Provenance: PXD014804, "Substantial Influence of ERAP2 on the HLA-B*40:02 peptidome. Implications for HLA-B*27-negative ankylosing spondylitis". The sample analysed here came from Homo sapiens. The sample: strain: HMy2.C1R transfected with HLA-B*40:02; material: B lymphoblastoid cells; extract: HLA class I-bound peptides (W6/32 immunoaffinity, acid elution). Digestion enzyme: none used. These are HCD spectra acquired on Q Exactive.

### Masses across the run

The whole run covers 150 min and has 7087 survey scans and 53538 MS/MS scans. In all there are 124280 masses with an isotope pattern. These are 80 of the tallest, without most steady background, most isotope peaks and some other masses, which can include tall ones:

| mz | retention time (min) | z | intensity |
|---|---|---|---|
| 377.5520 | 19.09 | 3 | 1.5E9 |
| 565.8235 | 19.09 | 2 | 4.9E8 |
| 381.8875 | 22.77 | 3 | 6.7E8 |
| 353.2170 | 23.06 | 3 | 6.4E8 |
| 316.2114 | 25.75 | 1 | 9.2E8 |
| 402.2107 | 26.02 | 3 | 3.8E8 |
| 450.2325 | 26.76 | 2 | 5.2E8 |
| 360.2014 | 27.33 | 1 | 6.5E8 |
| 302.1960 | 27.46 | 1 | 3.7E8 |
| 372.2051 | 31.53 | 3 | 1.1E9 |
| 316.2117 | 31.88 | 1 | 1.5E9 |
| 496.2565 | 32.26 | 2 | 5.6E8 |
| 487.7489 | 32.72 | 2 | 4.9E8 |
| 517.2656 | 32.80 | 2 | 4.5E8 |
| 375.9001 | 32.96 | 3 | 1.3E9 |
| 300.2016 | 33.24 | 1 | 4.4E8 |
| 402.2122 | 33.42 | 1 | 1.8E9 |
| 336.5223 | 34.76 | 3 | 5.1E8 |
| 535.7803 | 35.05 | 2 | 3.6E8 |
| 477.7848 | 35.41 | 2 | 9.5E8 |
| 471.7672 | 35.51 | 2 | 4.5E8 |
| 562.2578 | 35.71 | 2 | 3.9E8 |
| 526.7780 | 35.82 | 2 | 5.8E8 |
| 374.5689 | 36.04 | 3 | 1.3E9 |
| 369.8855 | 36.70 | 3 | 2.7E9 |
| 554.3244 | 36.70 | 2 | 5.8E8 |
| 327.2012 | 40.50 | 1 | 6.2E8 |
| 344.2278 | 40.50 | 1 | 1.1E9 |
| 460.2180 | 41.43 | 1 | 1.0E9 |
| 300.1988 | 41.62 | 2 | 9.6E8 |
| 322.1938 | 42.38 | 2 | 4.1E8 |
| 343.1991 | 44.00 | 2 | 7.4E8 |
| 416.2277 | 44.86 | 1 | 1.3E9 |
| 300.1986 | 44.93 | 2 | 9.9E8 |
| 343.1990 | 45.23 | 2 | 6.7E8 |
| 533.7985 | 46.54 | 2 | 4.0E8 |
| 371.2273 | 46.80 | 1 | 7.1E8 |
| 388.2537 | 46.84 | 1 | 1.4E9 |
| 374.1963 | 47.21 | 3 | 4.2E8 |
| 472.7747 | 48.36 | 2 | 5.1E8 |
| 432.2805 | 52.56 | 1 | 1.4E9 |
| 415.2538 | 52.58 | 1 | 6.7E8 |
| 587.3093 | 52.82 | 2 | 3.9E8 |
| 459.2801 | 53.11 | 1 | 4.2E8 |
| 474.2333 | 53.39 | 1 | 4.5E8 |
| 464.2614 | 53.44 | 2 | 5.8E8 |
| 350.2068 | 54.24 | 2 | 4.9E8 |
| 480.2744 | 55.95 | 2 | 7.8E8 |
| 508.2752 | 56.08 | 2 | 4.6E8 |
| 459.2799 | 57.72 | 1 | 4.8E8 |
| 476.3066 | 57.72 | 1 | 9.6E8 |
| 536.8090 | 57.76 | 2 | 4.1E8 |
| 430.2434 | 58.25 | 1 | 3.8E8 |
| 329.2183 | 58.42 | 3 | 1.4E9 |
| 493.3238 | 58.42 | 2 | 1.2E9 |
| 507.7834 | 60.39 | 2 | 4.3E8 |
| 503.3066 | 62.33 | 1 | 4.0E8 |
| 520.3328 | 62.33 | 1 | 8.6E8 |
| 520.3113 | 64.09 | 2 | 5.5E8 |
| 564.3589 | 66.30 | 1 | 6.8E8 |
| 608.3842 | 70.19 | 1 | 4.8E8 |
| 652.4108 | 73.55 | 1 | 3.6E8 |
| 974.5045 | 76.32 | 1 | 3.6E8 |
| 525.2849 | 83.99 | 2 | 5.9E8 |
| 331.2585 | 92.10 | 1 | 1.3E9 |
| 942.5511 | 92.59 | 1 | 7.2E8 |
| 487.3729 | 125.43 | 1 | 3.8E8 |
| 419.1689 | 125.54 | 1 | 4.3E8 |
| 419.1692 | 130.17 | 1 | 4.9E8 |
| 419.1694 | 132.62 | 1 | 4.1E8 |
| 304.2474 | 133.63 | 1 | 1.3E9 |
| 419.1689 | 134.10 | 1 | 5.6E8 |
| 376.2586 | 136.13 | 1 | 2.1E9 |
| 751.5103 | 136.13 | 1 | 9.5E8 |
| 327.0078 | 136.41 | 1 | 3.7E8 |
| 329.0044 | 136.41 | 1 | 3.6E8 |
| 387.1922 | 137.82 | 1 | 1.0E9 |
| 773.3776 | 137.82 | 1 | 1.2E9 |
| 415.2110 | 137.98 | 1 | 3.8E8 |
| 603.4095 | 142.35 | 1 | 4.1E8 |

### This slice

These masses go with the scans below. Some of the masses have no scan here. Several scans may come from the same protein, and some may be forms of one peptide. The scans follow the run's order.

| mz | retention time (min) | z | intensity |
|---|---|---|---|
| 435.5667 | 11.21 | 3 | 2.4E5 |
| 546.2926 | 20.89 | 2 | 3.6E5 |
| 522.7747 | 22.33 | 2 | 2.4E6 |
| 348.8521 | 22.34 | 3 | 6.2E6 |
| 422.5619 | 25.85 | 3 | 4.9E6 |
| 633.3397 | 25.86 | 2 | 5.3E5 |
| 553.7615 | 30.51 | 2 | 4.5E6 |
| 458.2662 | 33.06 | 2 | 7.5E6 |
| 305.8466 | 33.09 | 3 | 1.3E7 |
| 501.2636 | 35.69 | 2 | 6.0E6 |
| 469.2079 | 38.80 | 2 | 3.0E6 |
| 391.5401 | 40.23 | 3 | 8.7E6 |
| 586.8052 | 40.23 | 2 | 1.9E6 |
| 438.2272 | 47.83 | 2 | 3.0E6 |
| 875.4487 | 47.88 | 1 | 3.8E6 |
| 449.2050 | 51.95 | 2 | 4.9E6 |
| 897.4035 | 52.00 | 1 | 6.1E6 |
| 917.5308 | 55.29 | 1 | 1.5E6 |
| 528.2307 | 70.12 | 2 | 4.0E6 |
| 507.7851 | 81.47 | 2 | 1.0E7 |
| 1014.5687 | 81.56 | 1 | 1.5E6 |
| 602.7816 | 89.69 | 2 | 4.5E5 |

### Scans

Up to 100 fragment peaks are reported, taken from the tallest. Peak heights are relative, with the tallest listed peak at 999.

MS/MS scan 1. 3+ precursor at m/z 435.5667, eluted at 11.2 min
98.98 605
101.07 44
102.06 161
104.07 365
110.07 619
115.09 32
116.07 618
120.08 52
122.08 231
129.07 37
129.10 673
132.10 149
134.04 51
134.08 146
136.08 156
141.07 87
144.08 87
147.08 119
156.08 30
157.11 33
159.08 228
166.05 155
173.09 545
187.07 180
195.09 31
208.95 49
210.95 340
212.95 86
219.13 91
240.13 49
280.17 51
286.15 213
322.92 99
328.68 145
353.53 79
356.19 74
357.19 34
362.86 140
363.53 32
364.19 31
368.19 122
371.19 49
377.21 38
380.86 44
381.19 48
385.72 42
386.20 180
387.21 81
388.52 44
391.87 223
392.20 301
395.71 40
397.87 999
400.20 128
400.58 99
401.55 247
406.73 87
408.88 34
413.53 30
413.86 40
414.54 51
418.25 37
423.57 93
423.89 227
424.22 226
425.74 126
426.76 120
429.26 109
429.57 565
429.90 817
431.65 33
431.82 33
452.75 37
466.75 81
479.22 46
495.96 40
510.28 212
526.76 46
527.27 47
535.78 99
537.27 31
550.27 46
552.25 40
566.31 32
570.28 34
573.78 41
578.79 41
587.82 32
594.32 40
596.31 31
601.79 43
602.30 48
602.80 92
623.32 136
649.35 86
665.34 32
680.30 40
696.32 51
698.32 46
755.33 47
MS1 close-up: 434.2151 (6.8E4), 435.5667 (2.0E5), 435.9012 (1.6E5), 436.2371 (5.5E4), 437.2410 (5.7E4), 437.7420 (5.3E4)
Annotated peaks: 132.10 y1 +L, 219.13 y2 +S, 356.19 y3 +H, 649.35 y5 +RH, 510.28 y8(2+) +VRD, 286.15 b2 +RE, 328.68 b5(2+) +VRD, 406.73 b6(2+) +R, 368.19 b3-NH3, 466.75 b7-NH3(2+), 578.79 b9-NH3(2+), 429.57 precursor-H2O(3+), 429.90 precursor-NH3(3+), 102.06 imm(E), 110.07 imm(H)
Likeliest peptide: REVRDRHHSL
Certainty: favoured, 70%
Source protein: Protein CBFA2T2 (CBFA2T2, O43439), if the peptide is right

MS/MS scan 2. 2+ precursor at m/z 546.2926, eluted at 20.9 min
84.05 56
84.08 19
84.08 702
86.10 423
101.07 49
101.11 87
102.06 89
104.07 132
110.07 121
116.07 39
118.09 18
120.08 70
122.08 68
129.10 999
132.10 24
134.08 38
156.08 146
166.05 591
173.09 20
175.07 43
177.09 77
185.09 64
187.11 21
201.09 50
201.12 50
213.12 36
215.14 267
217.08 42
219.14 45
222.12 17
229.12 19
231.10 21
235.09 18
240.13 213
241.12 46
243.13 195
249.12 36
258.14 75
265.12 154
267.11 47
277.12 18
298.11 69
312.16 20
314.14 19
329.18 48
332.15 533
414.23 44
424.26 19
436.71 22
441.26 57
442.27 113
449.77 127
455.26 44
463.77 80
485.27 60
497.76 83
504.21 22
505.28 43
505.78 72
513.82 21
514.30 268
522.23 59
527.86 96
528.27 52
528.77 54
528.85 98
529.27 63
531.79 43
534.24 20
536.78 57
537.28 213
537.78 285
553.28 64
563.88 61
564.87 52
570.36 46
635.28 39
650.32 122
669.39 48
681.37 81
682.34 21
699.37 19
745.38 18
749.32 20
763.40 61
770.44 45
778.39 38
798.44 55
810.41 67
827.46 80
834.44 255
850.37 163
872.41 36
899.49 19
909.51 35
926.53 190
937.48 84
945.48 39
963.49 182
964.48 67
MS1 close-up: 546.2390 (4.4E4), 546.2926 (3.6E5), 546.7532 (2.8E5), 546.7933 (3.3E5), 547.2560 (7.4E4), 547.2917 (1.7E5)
Annotated peaks: 166.05 y1 +M[Oxidation], 265.12 y2 +V, 522.23 y4 +QE, 650.32 y5 +K, 763.40 y6 +L, 834.44 y7 +A, 963.49 y8 +E, 258.14 b2 +KE, 329.18 b3 +A, 442.27 b4 +L, 570.36 b5 +K, 827.46 b7 +QE, 414.23 b7(2+), 926.53 b8 +V, 463.77 b8(2+), 201.12 y2-CH4SO, 504.21 y4-H2O, 745.38 y6-H2O, 770.44 y7-CH4SO, 899.49 y8-CH4SO, 945.48 y8-H2O, 240.13 b2-H2O, 241.12 b2-NH3, 312.16 b3-NH3, 424.26 b4-H2O, 213.12 b4-NH3(2+), 909.51 b8-NH3, 455.26 b8-NH3(2+), 101.11 a1, 514.30 precursor-CH4SO(2+), 537.28 precursor-H2O(2+), 537.78 precursor-NH3(2+), 485.27 int(KQEV), 84.05 imm(E-H2O), 84.08 imm(K-NH3), 86.10 imm(L/I), 101.07 imm(Q), 102.06 imm(E)
Likeliest peptide: KEALKQEVM[Oxidation]
Certainty: secure, 99%
Source protein: Ninein (NIN, Q8N4C6)

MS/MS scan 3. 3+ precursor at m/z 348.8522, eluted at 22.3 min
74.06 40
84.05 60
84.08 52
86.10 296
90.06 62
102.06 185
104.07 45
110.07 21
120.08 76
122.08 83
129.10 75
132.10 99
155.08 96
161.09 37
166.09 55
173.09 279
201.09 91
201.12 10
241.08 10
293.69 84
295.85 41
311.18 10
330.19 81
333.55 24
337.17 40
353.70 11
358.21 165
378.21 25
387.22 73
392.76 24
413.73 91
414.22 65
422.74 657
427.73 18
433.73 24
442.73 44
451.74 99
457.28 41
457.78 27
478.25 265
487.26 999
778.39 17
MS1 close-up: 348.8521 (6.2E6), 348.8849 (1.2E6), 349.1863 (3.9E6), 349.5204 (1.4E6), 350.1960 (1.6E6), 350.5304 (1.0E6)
Annotated peaks: 90.06 y1 +A, 161.09 y2 +A, 293.69 y5(2+) +RRI, 358.21 y6(2+) +E, 422.74 y7(2+) +E, 487.26 y8(2+) +E, 201.09 b2 +AE, 442.73 b7(2+), 478.25 b8(2+) +A, 413.73 y7-H2O(2+), 414.22 y7-NH3(2+), 433.73 b7-H2O(2+), 173.09 a2, 84.05 imm(E-H2O), 86.10 imm(L/I), 102.06 imm(E)
Likeliest peptide: AEEERRIAA
Certainty: secure, 99%
Source protein: ATP synthase F(0) complex subunit e, mitochondrial (ATP5ME, P56385)

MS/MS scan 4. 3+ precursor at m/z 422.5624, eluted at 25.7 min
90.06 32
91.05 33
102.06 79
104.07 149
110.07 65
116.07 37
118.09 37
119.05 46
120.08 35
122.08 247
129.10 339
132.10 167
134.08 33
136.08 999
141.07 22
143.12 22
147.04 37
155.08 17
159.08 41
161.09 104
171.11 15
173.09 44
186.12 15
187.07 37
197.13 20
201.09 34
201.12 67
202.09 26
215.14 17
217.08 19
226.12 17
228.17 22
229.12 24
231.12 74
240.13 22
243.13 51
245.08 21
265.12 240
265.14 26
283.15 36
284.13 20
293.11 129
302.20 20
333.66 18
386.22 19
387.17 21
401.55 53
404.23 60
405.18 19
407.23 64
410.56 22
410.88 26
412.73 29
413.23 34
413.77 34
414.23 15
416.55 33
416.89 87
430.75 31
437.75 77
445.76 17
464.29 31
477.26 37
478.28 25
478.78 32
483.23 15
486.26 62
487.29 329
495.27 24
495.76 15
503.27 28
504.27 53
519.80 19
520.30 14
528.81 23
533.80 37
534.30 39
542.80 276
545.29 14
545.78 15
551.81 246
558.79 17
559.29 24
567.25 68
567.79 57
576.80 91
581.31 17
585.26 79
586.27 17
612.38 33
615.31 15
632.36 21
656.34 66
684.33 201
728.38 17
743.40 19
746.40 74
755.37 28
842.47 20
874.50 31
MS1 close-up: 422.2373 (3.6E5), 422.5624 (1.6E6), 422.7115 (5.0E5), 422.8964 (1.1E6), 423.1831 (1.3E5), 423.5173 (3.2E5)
Annotated peaks: 132.10 y1 +L, 504.27 y4 +KDE, 632.36 y5 +K, 746.40 y6 +N, 874.50 y7 +K, 437.75 y7(2+), 487.29 y8(2+) +V, 551.81 y9(2+) +E, 293.11 b2 +YE, 445.76 b7(2+), 503.27 b8(2+) +D, 567.79 b9(2+) +E, 243.13 y2-H2O, 478.28 y8-H2O(2+), 542.80 y9-H2O(2+), 558.79 b9-H2O(2+), 265.12 a2, 416.89 precursor-NH3(3+), 201.12 int(EV-CO), 217.08 int(DE-CO), 228.17 int(VK), 229.12 int(EV), 245.08 int(DE), 102.06 imm(E), 136.08 imm(Y)
Likeliest peptide: YEVKNKKDEL
Certainty: secure, 99%
Source protein: Structural maintenance of chromosomes protein 3 (SMC3, Q9UQE7)

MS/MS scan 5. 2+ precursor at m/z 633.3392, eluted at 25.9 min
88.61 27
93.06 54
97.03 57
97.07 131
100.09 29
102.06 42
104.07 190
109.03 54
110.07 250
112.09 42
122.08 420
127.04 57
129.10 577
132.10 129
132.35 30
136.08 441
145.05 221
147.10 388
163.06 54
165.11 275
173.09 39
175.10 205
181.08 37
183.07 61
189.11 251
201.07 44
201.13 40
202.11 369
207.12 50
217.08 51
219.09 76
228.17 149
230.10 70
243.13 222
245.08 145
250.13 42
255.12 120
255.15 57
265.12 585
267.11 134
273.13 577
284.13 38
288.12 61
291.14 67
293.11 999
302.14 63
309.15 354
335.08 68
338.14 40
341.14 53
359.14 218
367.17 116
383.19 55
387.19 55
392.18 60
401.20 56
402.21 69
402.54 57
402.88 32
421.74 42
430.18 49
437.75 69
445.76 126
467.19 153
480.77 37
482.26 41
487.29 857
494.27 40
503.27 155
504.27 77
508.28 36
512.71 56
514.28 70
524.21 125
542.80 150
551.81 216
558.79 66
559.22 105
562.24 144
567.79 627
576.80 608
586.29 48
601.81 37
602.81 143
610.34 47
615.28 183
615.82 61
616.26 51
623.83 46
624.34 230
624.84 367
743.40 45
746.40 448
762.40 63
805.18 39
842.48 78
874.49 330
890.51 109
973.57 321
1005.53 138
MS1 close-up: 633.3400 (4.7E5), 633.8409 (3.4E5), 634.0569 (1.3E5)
Same neutral mass as scan 4, at another charge and at about the same time. Recurring here: that scan's b9(2+), y1, y4, y6, y7, y7(2+), y8(2+) and y9(2+).
Annotated peaks: 132.10 y1 +L, 504.27 y4 +KDE, 746.40 y6 +NK, 874.49 y7 +K, 437.75 y7(2+), 973.57 y8 +V, 487.29 y8(2+), 551.81 y9(2+) +E, 293.11 b2 +YE, 392.18 b3 +V, 890.51 b7, 445.76 b7(2+), 1005.53 b8 +D, 503.27 b8(2+), 567.79 b9(2+) +E, 243.13 y2-H2O, 542.80 y9-H2O(2+), 309.15 b5-NH3(2+), 494.27 b8-H2O(2+), 558.79 b9-H2O(2+), 265.12 a2, 624.34 precursor-H2O(2+), 217.08 int(DE-CO), 228.17 int(VK), 245.08 int(DE), 102.06 imm(E), 136.08 imm(Y)
Likeliest peptide: YEVKNKKDEL
Certainty: secure, 99%
Source protein: Structural maintenance of chromosomes protein 3 (SMC3, Q9UQE7)

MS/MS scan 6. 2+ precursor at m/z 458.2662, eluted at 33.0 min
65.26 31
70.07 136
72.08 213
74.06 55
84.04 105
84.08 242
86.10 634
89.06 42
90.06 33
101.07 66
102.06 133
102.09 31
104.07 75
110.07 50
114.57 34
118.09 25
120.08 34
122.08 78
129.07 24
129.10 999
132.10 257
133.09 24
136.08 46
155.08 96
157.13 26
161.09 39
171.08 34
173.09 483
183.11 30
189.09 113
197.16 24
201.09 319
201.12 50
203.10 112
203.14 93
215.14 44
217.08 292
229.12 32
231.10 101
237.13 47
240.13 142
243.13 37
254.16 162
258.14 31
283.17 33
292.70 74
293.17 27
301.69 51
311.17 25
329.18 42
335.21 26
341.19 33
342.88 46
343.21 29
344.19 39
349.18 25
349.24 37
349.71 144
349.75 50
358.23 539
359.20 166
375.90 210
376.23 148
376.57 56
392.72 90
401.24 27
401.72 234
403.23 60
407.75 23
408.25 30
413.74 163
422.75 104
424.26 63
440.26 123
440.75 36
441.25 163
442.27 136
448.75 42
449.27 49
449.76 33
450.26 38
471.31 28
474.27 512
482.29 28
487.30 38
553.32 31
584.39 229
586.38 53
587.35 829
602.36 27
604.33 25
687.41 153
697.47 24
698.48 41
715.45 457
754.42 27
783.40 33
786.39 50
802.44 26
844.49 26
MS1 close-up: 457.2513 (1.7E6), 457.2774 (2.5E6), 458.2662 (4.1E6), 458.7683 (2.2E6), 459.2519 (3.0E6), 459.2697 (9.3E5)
Annotated peaks: 132.10 y1 +L, 403.23 y3 +RD, 474.27 y4 +A, 587.35 y5 +L, 715.45 y6 +K, 358.23 y6(2+), 844.49 y7 +E, 422.75 y7(2+), 201.09 b2 +AE, 329.18 b3 +K, 442.27 b4 +L, 335.21 b6(2+) +AR, 392.72 b7(2+) +D, 229.12 y2-H2O, 413.74 y7-H2O(2+), 311.17 b3-H2O, 424.26 b4-H2O, 173.09 a2, 240.13 int(EK-H2O), 258.14 int(EK), 84.04 imm(E-H2O), 84.08 imm(K-NH3), 86.10 imm(L/I), 102.06 imm(E)
Likeliest peptide: AEKLARDL
Certainty: secure, 99%
Source protein: Cell division control protein 42 homolog (CDC42, P60953)

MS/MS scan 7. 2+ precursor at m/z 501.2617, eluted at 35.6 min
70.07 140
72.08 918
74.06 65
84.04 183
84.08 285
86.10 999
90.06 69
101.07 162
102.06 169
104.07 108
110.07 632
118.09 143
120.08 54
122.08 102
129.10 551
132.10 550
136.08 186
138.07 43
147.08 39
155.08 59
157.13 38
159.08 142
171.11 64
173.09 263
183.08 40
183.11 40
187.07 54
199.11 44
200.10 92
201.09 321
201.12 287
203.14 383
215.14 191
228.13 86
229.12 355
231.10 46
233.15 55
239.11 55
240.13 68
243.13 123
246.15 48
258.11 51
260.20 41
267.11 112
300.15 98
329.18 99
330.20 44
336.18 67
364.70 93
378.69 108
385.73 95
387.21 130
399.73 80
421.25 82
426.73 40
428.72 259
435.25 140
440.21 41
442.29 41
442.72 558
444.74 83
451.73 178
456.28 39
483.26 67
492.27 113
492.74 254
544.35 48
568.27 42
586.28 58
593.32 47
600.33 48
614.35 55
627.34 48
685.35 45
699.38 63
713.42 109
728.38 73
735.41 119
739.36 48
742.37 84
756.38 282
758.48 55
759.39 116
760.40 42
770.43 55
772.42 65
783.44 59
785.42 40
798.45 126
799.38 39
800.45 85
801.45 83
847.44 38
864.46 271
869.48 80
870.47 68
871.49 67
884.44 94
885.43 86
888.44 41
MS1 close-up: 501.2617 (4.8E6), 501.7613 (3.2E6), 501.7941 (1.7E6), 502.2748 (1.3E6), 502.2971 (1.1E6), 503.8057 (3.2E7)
Annotated peaks: 118.09 y1 +V, 246.15 y2 +Q, 735.41 y6, 864.46 y7 +E, 267.11 b2 +HE, 593.32 b5 +RIG, 756.38 b6 +Y, 378.69 b6(2+), 884.44 b7 +Q, 442.72 b7(2+), 228.13 y2-H2O, 229.12 y2-NH3, 847.44 y7-NH3, 739.36 b6-NH3, 239.11 a2, 728.38 a6, 492.74 precursor-NH3(2+), 72.08 imm(V), 84.04 imm(E-H2O), 86.10 imm(L/I), 101.07 imm(Q), 102.06 imm(E), 110.07 imm(H), 136.08 imm(Y)
Likeliest peptide: HERIGYQV
Certainty: secure, 99%
Source protein: Activity-dependent neuroprotector homeobox protein (ADNP, Q9H2P0)
Likely interfering peptide: KEKEVVSAL, charge 2, m/z 501.79; its peaks: 132.10 y1, 203.14 y2, 614.35 b5, 713.42 b6, 800.45 b7, 871.49 b8

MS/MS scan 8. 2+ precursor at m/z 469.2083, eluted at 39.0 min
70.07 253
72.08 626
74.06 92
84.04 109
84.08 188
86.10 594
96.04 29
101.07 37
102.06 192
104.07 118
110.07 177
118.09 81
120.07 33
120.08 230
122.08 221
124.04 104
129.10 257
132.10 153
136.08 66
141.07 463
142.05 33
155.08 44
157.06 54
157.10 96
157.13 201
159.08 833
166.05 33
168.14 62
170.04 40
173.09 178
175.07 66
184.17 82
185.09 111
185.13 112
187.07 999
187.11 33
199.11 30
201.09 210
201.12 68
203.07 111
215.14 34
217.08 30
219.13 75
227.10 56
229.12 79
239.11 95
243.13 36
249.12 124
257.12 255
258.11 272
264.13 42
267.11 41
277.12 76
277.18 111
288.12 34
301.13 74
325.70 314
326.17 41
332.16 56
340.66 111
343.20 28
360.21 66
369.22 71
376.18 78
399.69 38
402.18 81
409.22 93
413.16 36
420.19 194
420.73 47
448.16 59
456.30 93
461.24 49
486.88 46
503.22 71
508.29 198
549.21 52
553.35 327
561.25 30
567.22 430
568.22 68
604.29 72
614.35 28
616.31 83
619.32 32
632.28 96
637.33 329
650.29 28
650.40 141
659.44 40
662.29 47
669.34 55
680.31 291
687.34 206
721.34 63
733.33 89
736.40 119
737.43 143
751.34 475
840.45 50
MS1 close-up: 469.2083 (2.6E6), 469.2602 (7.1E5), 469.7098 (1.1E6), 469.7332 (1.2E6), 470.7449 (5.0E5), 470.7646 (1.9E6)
Annotated peaks: 120.07 y1 +T, 257.12 y2 +H, 420.19 y3 +Y, 567.22 y4 +M[Oxidation], 680.31 y5 +L, 340.66 y5(2+), 751.34 y6 +A, 376.18 y6(2+), 187.07 b2 +GE, 258.11 b3 +A, 102.06 y1-H2O, 239.11 y2-H2O, 402.18 y3-H2O, 503.22 y4-CH4SO, 549.21 y4-H2O, 616.31 y5-CH4SO, 662.29 y5-H2O, 687.34 y6-CH4SO, 733.33 y6-H2O, 159.08 a2, 332.16 int(ALM[Oxidation]), 448.16 int(M[Oxidation]YH), 561.25 int(LM[Oxidation]YH), 74.06 imm(T), 84.04 imm(E-H2O), 86.10 imm(L/I), 110.07 imm(H), 136.08 imm(Y)
Likeliest peptide: GEALM[Oxidation]YHT
Certainty: secure, 99%
Source protein: Cyclic AMP-responsive element-binding protein 3-like protein 2 (CREB3L2, Q70SY1)

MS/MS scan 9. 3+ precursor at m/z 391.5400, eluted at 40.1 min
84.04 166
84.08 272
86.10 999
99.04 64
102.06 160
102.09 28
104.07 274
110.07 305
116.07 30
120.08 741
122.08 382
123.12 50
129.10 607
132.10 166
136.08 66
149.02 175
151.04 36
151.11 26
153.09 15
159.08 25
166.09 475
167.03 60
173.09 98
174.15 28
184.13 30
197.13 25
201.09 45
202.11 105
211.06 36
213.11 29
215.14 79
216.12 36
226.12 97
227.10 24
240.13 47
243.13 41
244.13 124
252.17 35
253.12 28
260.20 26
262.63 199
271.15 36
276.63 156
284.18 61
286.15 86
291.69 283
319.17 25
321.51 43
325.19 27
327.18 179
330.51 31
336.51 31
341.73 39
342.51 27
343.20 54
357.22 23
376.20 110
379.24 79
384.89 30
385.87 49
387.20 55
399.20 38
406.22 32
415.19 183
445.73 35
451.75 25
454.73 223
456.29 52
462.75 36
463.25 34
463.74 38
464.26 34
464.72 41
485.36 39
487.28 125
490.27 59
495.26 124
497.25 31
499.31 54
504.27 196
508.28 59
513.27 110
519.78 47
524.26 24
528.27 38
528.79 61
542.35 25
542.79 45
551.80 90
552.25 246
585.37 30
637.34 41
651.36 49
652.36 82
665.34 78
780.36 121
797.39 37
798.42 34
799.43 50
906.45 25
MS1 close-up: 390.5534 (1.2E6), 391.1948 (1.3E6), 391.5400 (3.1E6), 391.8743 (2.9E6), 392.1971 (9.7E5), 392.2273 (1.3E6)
Annotated peaks: 166.09 y1 +F, 197.13 y3(2+) +KV, 508.28 y4 +D, 286.15 b2 +RE, 415.19 b3 +E, 552.25 b4 +H, 276.63 b4(2+), 665.34 b5 +I, 780.36 b6 +D, 454.73 b7(2+) +K, 504.27 b8(2+) +V, 490.27 y4-H2O, 445.73 b7-H2O(2+), 495.26 b8-H2O(2+), 387.20 a3, 524.26 a4, 637.34 a5, 244.13 int(DK), 343.20 int(DKV), 84.04 imm(E-H2O), 84.08 imm(K-NH3), 86.10 imm(L/I), 102.06 imm(E), 110.07 imm(H), 120.08 imm(F)
Likeliest peptide: REEHIDKVF
Certainty: secure, 99%
Source protein: Alpha-taxilin (TXLNA, P40222) (or a close relative)

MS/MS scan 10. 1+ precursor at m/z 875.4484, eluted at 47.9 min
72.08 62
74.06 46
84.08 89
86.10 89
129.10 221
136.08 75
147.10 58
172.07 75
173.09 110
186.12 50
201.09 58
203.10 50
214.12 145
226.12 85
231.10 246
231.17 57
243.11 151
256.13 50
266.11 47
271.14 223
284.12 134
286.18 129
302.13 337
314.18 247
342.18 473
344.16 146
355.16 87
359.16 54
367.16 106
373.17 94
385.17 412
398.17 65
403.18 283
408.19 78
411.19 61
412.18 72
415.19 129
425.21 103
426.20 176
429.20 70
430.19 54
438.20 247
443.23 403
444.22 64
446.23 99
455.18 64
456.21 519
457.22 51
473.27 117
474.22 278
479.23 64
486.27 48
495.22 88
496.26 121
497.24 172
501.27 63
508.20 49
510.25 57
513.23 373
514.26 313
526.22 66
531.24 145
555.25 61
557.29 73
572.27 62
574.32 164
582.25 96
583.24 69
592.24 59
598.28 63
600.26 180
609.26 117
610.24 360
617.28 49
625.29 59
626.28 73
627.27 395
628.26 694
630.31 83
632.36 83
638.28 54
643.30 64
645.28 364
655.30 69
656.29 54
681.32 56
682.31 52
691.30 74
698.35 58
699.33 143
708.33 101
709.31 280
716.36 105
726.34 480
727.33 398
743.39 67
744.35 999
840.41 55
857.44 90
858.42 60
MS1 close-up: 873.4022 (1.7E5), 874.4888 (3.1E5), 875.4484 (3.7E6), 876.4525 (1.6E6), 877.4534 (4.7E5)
Annotated peaks: 231.17 y2 +VL, 473.27 y5 +AGN, 574.32 y6 +T, 231.10 b2 +TE, 302.13 b3 +A, 403.18 b4 +T, 474.22 b5 +A, 531.24 b6 +G, 744.35 b8 +NV, 557.29 y6-NH3, 385.17 b4-H2O, 456.21 b5-H2O, 513.23 b6-H2O, 627.27 b7-H2O, 628.26 b7-NH3, 726.34 b8-H2O, 727.33 b8-NH3, 74.06 a1, 203.10 a2, 446.23 a5, 716.36 a8, 857.44 precursor-H2O, 858.42 precursor-NH3, 172.07 int(GN), 173.09 int(AT), 186.12 int(NV-CO), 201.09 int(EA), 214.12 int(NV), 243.11 int(AGN), 271.14 int(GNV), 342.18 int(AGNV), 344.16 int(TAGN), 373.17 int(EATA), 72.08 imm(V), 86.10 imm(L/I)
Likeliest peptide: TEATAGNVL
Certainty: secure, 99%
Source protein: Solute carrier family 38 member 10 (SLC38A10, Q9HBR0)

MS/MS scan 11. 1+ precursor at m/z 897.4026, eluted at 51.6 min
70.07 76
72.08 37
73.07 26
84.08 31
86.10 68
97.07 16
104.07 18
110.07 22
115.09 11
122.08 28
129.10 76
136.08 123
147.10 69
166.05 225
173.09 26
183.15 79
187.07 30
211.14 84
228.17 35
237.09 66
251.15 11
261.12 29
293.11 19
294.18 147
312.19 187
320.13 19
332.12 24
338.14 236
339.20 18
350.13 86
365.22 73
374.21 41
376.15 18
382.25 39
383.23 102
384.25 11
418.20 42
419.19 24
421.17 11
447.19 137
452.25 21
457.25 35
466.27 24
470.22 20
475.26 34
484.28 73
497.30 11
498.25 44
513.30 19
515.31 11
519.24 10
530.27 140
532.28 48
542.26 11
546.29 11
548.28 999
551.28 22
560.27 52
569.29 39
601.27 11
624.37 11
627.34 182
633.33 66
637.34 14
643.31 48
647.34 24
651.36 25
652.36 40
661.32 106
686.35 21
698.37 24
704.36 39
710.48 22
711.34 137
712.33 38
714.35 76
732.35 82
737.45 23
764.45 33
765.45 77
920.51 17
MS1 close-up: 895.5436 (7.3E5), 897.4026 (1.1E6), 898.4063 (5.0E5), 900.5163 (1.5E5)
Annotated peaks: 166.05 y1 +M[Oxidation], 237.09 y2 +A, 338.14 y3 +T, 548.28 y5 +PL, 711.34 y6 +Y, 187.07 b2 +GE, 350.13 b3 +Y, 447.19 b4 +P, 560.27 b5 +L, 661.32 b6 +T, 732.35 b7 +A, 173.09 y2-CH4SO, 320.13 y3-H2O, 484.28 y5-CH4SO, 530.27 y5-H2O, 647.34 y6-CH4SO, 542.26 b5-H2O, 643.31 b6-H2O, 714.35 b7-H2O, 419.19 a4, 532.28 a5, 633.33 a6, 704.36 a7, 183.15 int(PL-CO), 211.14 int(PL), 261.12 int(YP), 293.11 int(EY), 294.18 int(PLT-H2O), 312.19 int(PLT), 374.21 int(YPL), 383.23 int(PLTA), 475.26 int(YPLT), 70.07 imm(P), 86.10 imm(L/I), 136.08 imm(Y)
Likeliest peptide: GEYPLTAM[Oxidation]
Certainty: secure, 99%
Source protein: WD repeat-containing protein 74 (WDR74, Q6RFH5)

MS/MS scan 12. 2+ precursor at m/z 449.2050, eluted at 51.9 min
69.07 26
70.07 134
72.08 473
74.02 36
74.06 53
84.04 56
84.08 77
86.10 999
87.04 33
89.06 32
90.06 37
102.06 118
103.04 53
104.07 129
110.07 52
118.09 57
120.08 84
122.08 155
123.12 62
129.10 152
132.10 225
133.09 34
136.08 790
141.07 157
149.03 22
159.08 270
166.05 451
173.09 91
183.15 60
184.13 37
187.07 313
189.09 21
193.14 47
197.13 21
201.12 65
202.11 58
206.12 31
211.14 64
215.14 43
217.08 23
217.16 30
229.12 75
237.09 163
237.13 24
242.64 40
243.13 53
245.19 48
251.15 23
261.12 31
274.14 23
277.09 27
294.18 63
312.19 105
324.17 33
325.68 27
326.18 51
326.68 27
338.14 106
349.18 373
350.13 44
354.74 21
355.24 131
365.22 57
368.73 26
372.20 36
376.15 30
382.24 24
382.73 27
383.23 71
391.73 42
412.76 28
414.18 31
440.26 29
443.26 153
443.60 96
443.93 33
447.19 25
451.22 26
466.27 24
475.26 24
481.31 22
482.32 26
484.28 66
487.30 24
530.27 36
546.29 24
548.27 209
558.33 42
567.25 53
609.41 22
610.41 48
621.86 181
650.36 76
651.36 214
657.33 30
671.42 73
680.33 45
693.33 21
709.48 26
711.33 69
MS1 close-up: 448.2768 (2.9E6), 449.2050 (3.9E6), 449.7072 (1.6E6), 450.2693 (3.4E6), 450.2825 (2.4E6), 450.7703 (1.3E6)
The same neutral mass as scan 11, at another charge and at about the same time. Recurring here: scan 11's b2, b3, b4, y1, y2, y3, y5 and y6.
Annotated peaks: 166.05 y1 +M[Oxidation], 237.09 y2 +A, 338.14 y3 +T, 451.22 y4 +L, 548.27 y5 +P, 711.33 y6 +Y, 187.07 b2 +GE, 350.13 b3 +Y, 447.19 b4 +P, 173.09 y2-CH4SO, 274.14 y3-CH4SO, 484.28 y5-CH4SO, 530.27 y5-H2O, 693.33 y6-H2O, 159.08 a2, 294.18 int(PLT-H2O), 312.19 int(PLT), 383.23 int(PLTA), 475.26 int(YPLT), 70.07 imm(P), 74.06 imm(T), 84.04 imm(E-H2O), 86.10 imm(L/I), 102.06 imm(E), 136.08 imm(Y)
Likeliest peptide: GEYPLTAM[Oxidation]
Certainty: secure, 99%
Source protein: WD repeat-containing protein 74 (WDR74, Q6RFH5)
Likely interfering peptide: ADVKVHIL, charge 2, m/z 447.77; its peaks: 132.10 y1, 245.19 y2, 382.24 y3, 481.31 y4, 609.41 y5, 650.36 b6

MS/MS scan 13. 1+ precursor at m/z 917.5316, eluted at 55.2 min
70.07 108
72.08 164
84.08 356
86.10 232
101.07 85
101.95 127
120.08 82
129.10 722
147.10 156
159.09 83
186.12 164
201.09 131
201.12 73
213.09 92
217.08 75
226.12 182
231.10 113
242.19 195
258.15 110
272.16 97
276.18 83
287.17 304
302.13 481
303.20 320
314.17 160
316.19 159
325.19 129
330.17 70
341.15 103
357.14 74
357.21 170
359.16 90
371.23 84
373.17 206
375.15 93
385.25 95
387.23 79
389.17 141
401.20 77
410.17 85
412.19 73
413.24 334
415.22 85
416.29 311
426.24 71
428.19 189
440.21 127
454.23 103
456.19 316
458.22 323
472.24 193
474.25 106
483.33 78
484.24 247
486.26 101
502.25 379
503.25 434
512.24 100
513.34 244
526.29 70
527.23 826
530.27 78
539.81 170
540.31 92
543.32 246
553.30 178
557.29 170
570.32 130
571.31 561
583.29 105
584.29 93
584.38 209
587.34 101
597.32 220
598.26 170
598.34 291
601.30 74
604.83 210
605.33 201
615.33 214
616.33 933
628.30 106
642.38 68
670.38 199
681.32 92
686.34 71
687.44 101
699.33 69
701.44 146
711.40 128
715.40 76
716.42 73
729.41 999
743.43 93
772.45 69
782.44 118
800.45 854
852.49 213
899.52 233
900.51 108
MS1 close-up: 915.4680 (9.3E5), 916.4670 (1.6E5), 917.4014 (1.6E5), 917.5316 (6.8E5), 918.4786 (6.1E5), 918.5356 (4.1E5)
Annotated peaks: 303.20 y3 +KGV, 416.29 y4 +L, 687.44 y7 +TGI, 231.10 b2 +TE, 389.17 b4 +TG, 502.25 b5 +I, 615.33 b6 +L, 743.43 b7 +K, 800.45 b8 +G, 484.24 b5-H2O, 597.32 b6-H2O, 782.44 b8-H2O, 474.25 a5, 587.34 a6, 772.45 a8, 899.52 precursor-H2O, 900.51 precursor-NH3, 72.08 imm(V), 84.08 imm(K-NH3), 86.10 imm(L/I)
Likeliest peptide: TETGILKGV
Certainty: secure, 99%
Source protein: WD repeat-containing protein 74 (WDR74, Q6RFH5)

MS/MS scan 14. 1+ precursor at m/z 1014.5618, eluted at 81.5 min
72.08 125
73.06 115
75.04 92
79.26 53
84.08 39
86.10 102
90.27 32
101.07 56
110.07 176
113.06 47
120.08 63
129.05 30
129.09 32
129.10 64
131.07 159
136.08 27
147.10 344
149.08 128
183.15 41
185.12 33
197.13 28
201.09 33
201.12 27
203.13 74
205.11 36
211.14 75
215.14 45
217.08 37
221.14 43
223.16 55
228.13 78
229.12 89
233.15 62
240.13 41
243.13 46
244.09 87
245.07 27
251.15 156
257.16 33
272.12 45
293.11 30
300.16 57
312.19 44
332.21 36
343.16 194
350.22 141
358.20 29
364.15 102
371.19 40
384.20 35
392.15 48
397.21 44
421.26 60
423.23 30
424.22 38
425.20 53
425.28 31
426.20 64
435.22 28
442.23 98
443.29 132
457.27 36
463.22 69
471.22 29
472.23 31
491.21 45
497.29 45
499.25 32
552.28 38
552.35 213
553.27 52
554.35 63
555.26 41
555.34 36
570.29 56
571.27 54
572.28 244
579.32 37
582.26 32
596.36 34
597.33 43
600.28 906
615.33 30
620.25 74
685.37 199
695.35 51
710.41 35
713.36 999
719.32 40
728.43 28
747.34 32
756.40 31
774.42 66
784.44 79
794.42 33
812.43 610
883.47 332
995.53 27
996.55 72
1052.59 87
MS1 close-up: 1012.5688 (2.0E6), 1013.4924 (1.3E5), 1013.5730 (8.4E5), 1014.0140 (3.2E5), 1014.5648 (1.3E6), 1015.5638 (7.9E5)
Annotated peaks: 552.35 y5, 217.08 b2 +SE, 364.15 b3 +F, 463.22 b4 +V, 600.28 b5 +H, 713.36 b6 +I, 812.43 b7 +V, 883.47 b8 +A, 582.26 b5-H2O, 695.35 b6-H2O, 794.42 b7-H2O, 435.22 a4, 572.28 a5, 685.37 a6, 784.44 a7, 996.55 precursor-H2O, 223.16 int(HI-CO), 251.15 int(HI), 350.22 int(VHI), 384.20 int(FVH), 421.26 int(HIVA), 497.29 int(FVHI), 72.08 imm(V), 86.10 imm(L/I), 110.07 imm(H), 120.08 imm(F)
Likeliest peptide: SEFVHIVAI
Certainty: secure, 99%
Source protein: Probable phospholipid-transporting ATPase IIA (ATP9A, O75110)

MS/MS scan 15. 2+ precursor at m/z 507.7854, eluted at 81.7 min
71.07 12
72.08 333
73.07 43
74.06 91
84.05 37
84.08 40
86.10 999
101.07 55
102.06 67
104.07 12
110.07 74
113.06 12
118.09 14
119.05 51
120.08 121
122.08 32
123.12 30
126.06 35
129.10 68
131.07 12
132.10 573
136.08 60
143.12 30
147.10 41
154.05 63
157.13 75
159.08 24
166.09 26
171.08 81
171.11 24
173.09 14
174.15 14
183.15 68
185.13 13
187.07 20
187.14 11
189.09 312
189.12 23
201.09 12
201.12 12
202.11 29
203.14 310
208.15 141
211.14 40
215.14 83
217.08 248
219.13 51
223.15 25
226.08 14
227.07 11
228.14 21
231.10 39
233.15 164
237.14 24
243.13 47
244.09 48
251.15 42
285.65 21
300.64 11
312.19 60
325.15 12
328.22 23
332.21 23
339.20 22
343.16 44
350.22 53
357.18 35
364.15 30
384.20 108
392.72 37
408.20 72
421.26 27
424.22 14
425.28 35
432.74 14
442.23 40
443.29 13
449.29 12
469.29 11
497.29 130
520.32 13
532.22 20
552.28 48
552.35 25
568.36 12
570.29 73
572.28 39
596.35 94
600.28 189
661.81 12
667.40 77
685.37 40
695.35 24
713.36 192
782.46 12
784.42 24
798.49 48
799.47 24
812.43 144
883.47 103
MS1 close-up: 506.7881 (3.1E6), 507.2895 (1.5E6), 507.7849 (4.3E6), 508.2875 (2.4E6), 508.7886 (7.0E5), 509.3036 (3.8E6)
The same neutral mass as scan 14, in a different charge state and at about the same time. The peaks in common include that scan's b2, b3, b5, b6, b7, b8 and y5.
Annotated peaks: 132.10 y1 +I, 203.14 y2 +A, 552.35 y5 +HIV, 798.49 y7 +FV, 217.08 b2 +SE, 364.15 b3 +F, 600.28 b5 +VH, 300.64 b5(2+), 713.36 b6 +I, 357.18 b6(2+), 812.43 b7 +V, 883.47 b8 +A, 185.13 y2-H2O, 695.35 b6-H2O, 189.09 a2, 572.28 a5, 685.37 a6, 143.12 int(VA-CO), 171.11 int(VA), 223.15 int(HI-CO), 237.14 int(VH), 251.15 int(HI), 350.22 int(VHI), 384.20 int(FVH), 421.26 int(HIVA), 449.29 int(VHIV), 497.29 int(FVHI), 72.08 imm(V), 84.05 imm(E-H2O), 86.10 imm(L/I), 102.06 imm(E), 110.07 imm(H), 120.08 imm(F)
Likeliest peptide: SEFVHIVAI
Certainty: secure, 99%
Source protein: Probable phospholipid-transporting ATPase IIA (ATP9A, O75110)

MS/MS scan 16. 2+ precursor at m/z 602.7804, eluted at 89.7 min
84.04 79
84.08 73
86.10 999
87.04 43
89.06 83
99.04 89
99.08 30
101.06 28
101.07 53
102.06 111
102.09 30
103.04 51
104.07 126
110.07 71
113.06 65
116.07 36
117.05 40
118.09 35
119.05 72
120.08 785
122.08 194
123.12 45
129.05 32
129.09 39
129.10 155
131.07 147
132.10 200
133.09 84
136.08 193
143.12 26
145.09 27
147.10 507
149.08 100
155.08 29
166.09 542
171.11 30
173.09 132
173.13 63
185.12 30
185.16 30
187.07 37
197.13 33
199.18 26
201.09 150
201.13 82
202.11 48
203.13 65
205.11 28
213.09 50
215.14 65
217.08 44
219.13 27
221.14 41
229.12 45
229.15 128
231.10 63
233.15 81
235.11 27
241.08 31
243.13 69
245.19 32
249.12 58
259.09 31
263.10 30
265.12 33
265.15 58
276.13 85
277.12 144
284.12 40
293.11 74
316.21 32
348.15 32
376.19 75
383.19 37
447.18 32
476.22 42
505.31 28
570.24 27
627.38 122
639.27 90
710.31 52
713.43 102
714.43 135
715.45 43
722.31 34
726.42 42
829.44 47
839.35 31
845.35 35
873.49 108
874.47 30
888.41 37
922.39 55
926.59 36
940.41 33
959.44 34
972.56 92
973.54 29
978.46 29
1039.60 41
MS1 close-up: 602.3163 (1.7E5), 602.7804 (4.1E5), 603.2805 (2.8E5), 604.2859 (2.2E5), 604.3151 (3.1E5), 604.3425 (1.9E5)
Annotated peaks: 166.09 y1 +F, 265.15 y2 +V, 201.09 b2 +AE, 348.15 b3 +F, 476.22 b4 +Q, 639.27 b5 +Y, 710.31 b6 +A, 839.35 b7 +E, 940.41 b8 +T, 922.39 b8-H2O, 173.09 a2, 84.04 imm(E-H2O), 101.07 imm(Q), 102.06 imm(E), 120.08 imm(F), 136.08 imm(Y)
Likeliest peptide: AEFQYAETVF
Certainty: secure, 99%
Source protein: BUD13 homolog (BUD13, Q9BRD0)

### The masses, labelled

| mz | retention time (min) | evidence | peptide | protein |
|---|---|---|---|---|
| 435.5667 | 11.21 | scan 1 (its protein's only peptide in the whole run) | REVRDRHHSL (uncertain) | CBFA2T2, if the peptide is right (rests on one peptide) |
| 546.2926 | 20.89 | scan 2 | KEALKQEVM[Oxidation] | NIN |
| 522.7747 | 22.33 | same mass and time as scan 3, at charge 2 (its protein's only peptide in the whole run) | AEEERRIAA | ATP5ME (rests on one peptide) |
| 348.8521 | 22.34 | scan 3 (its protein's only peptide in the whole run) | AEEERRIAA | ATP5ME (rests on one peptide) |
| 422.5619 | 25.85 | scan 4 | YEVKNKKDEL | SMC3 |
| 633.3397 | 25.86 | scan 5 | YEVKNKKDEL | SMC3 |
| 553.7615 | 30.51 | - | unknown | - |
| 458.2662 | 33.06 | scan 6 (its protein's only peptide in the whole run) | AEKLARDL | CDC42 (rests on one peptide) |
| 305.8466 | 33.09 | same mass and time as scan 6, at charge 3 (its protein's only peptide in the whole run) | AEKLARDL | CDC42 (rests on one peptide) |
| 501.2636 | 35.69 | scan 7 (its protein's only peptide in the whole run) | HERIGYQV | ADNP (rests on one peptide) |
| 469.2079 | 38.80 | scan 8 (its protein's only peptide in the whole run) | GEALM[Oxidation]YHT | CREB3L2 (rests on one peptide) |
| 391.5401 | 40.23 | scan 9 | REEHIDKVF | TXLNA (or a close relative) |
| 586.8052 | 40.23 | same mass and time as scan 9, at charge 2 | REEHIDKVF | TXLNA (or a close relative) |
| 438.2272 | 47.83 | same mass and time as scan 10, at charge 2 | TEATAGNVL | SLC38A10 |
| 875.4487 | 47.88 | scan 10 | TEATAGNVL | SLC38A10 |
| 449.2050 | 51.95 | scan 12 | GEYPLTAM[Oxidation] | WDR74 |
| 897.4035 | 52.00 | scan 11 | GEYPLTAM[Oxidation] | WDR74 |
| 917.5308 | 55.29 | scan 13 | TETGILKGV | WDR74 |
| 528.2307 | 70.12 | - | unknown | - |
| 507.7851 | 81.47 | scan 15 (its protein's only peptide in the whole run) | SEFVHIVAI | ATP9A (rests on one peptide) |
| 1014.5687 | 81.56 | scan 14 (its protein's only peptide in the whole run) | SEFVHIVAI | ATP9A (rests on one peptide) |
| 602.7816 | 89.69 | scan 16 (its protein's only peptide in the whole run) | AEFQYAETVF | BUD13 (rests on one peptide) |

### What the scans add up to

- Scans 11, 12 and 13: 2 peptides of WD repeat-containing protein 74 (WDR74, Q6RFH5). These scans cover residues 15-23 and 226-233 of its 385 residues.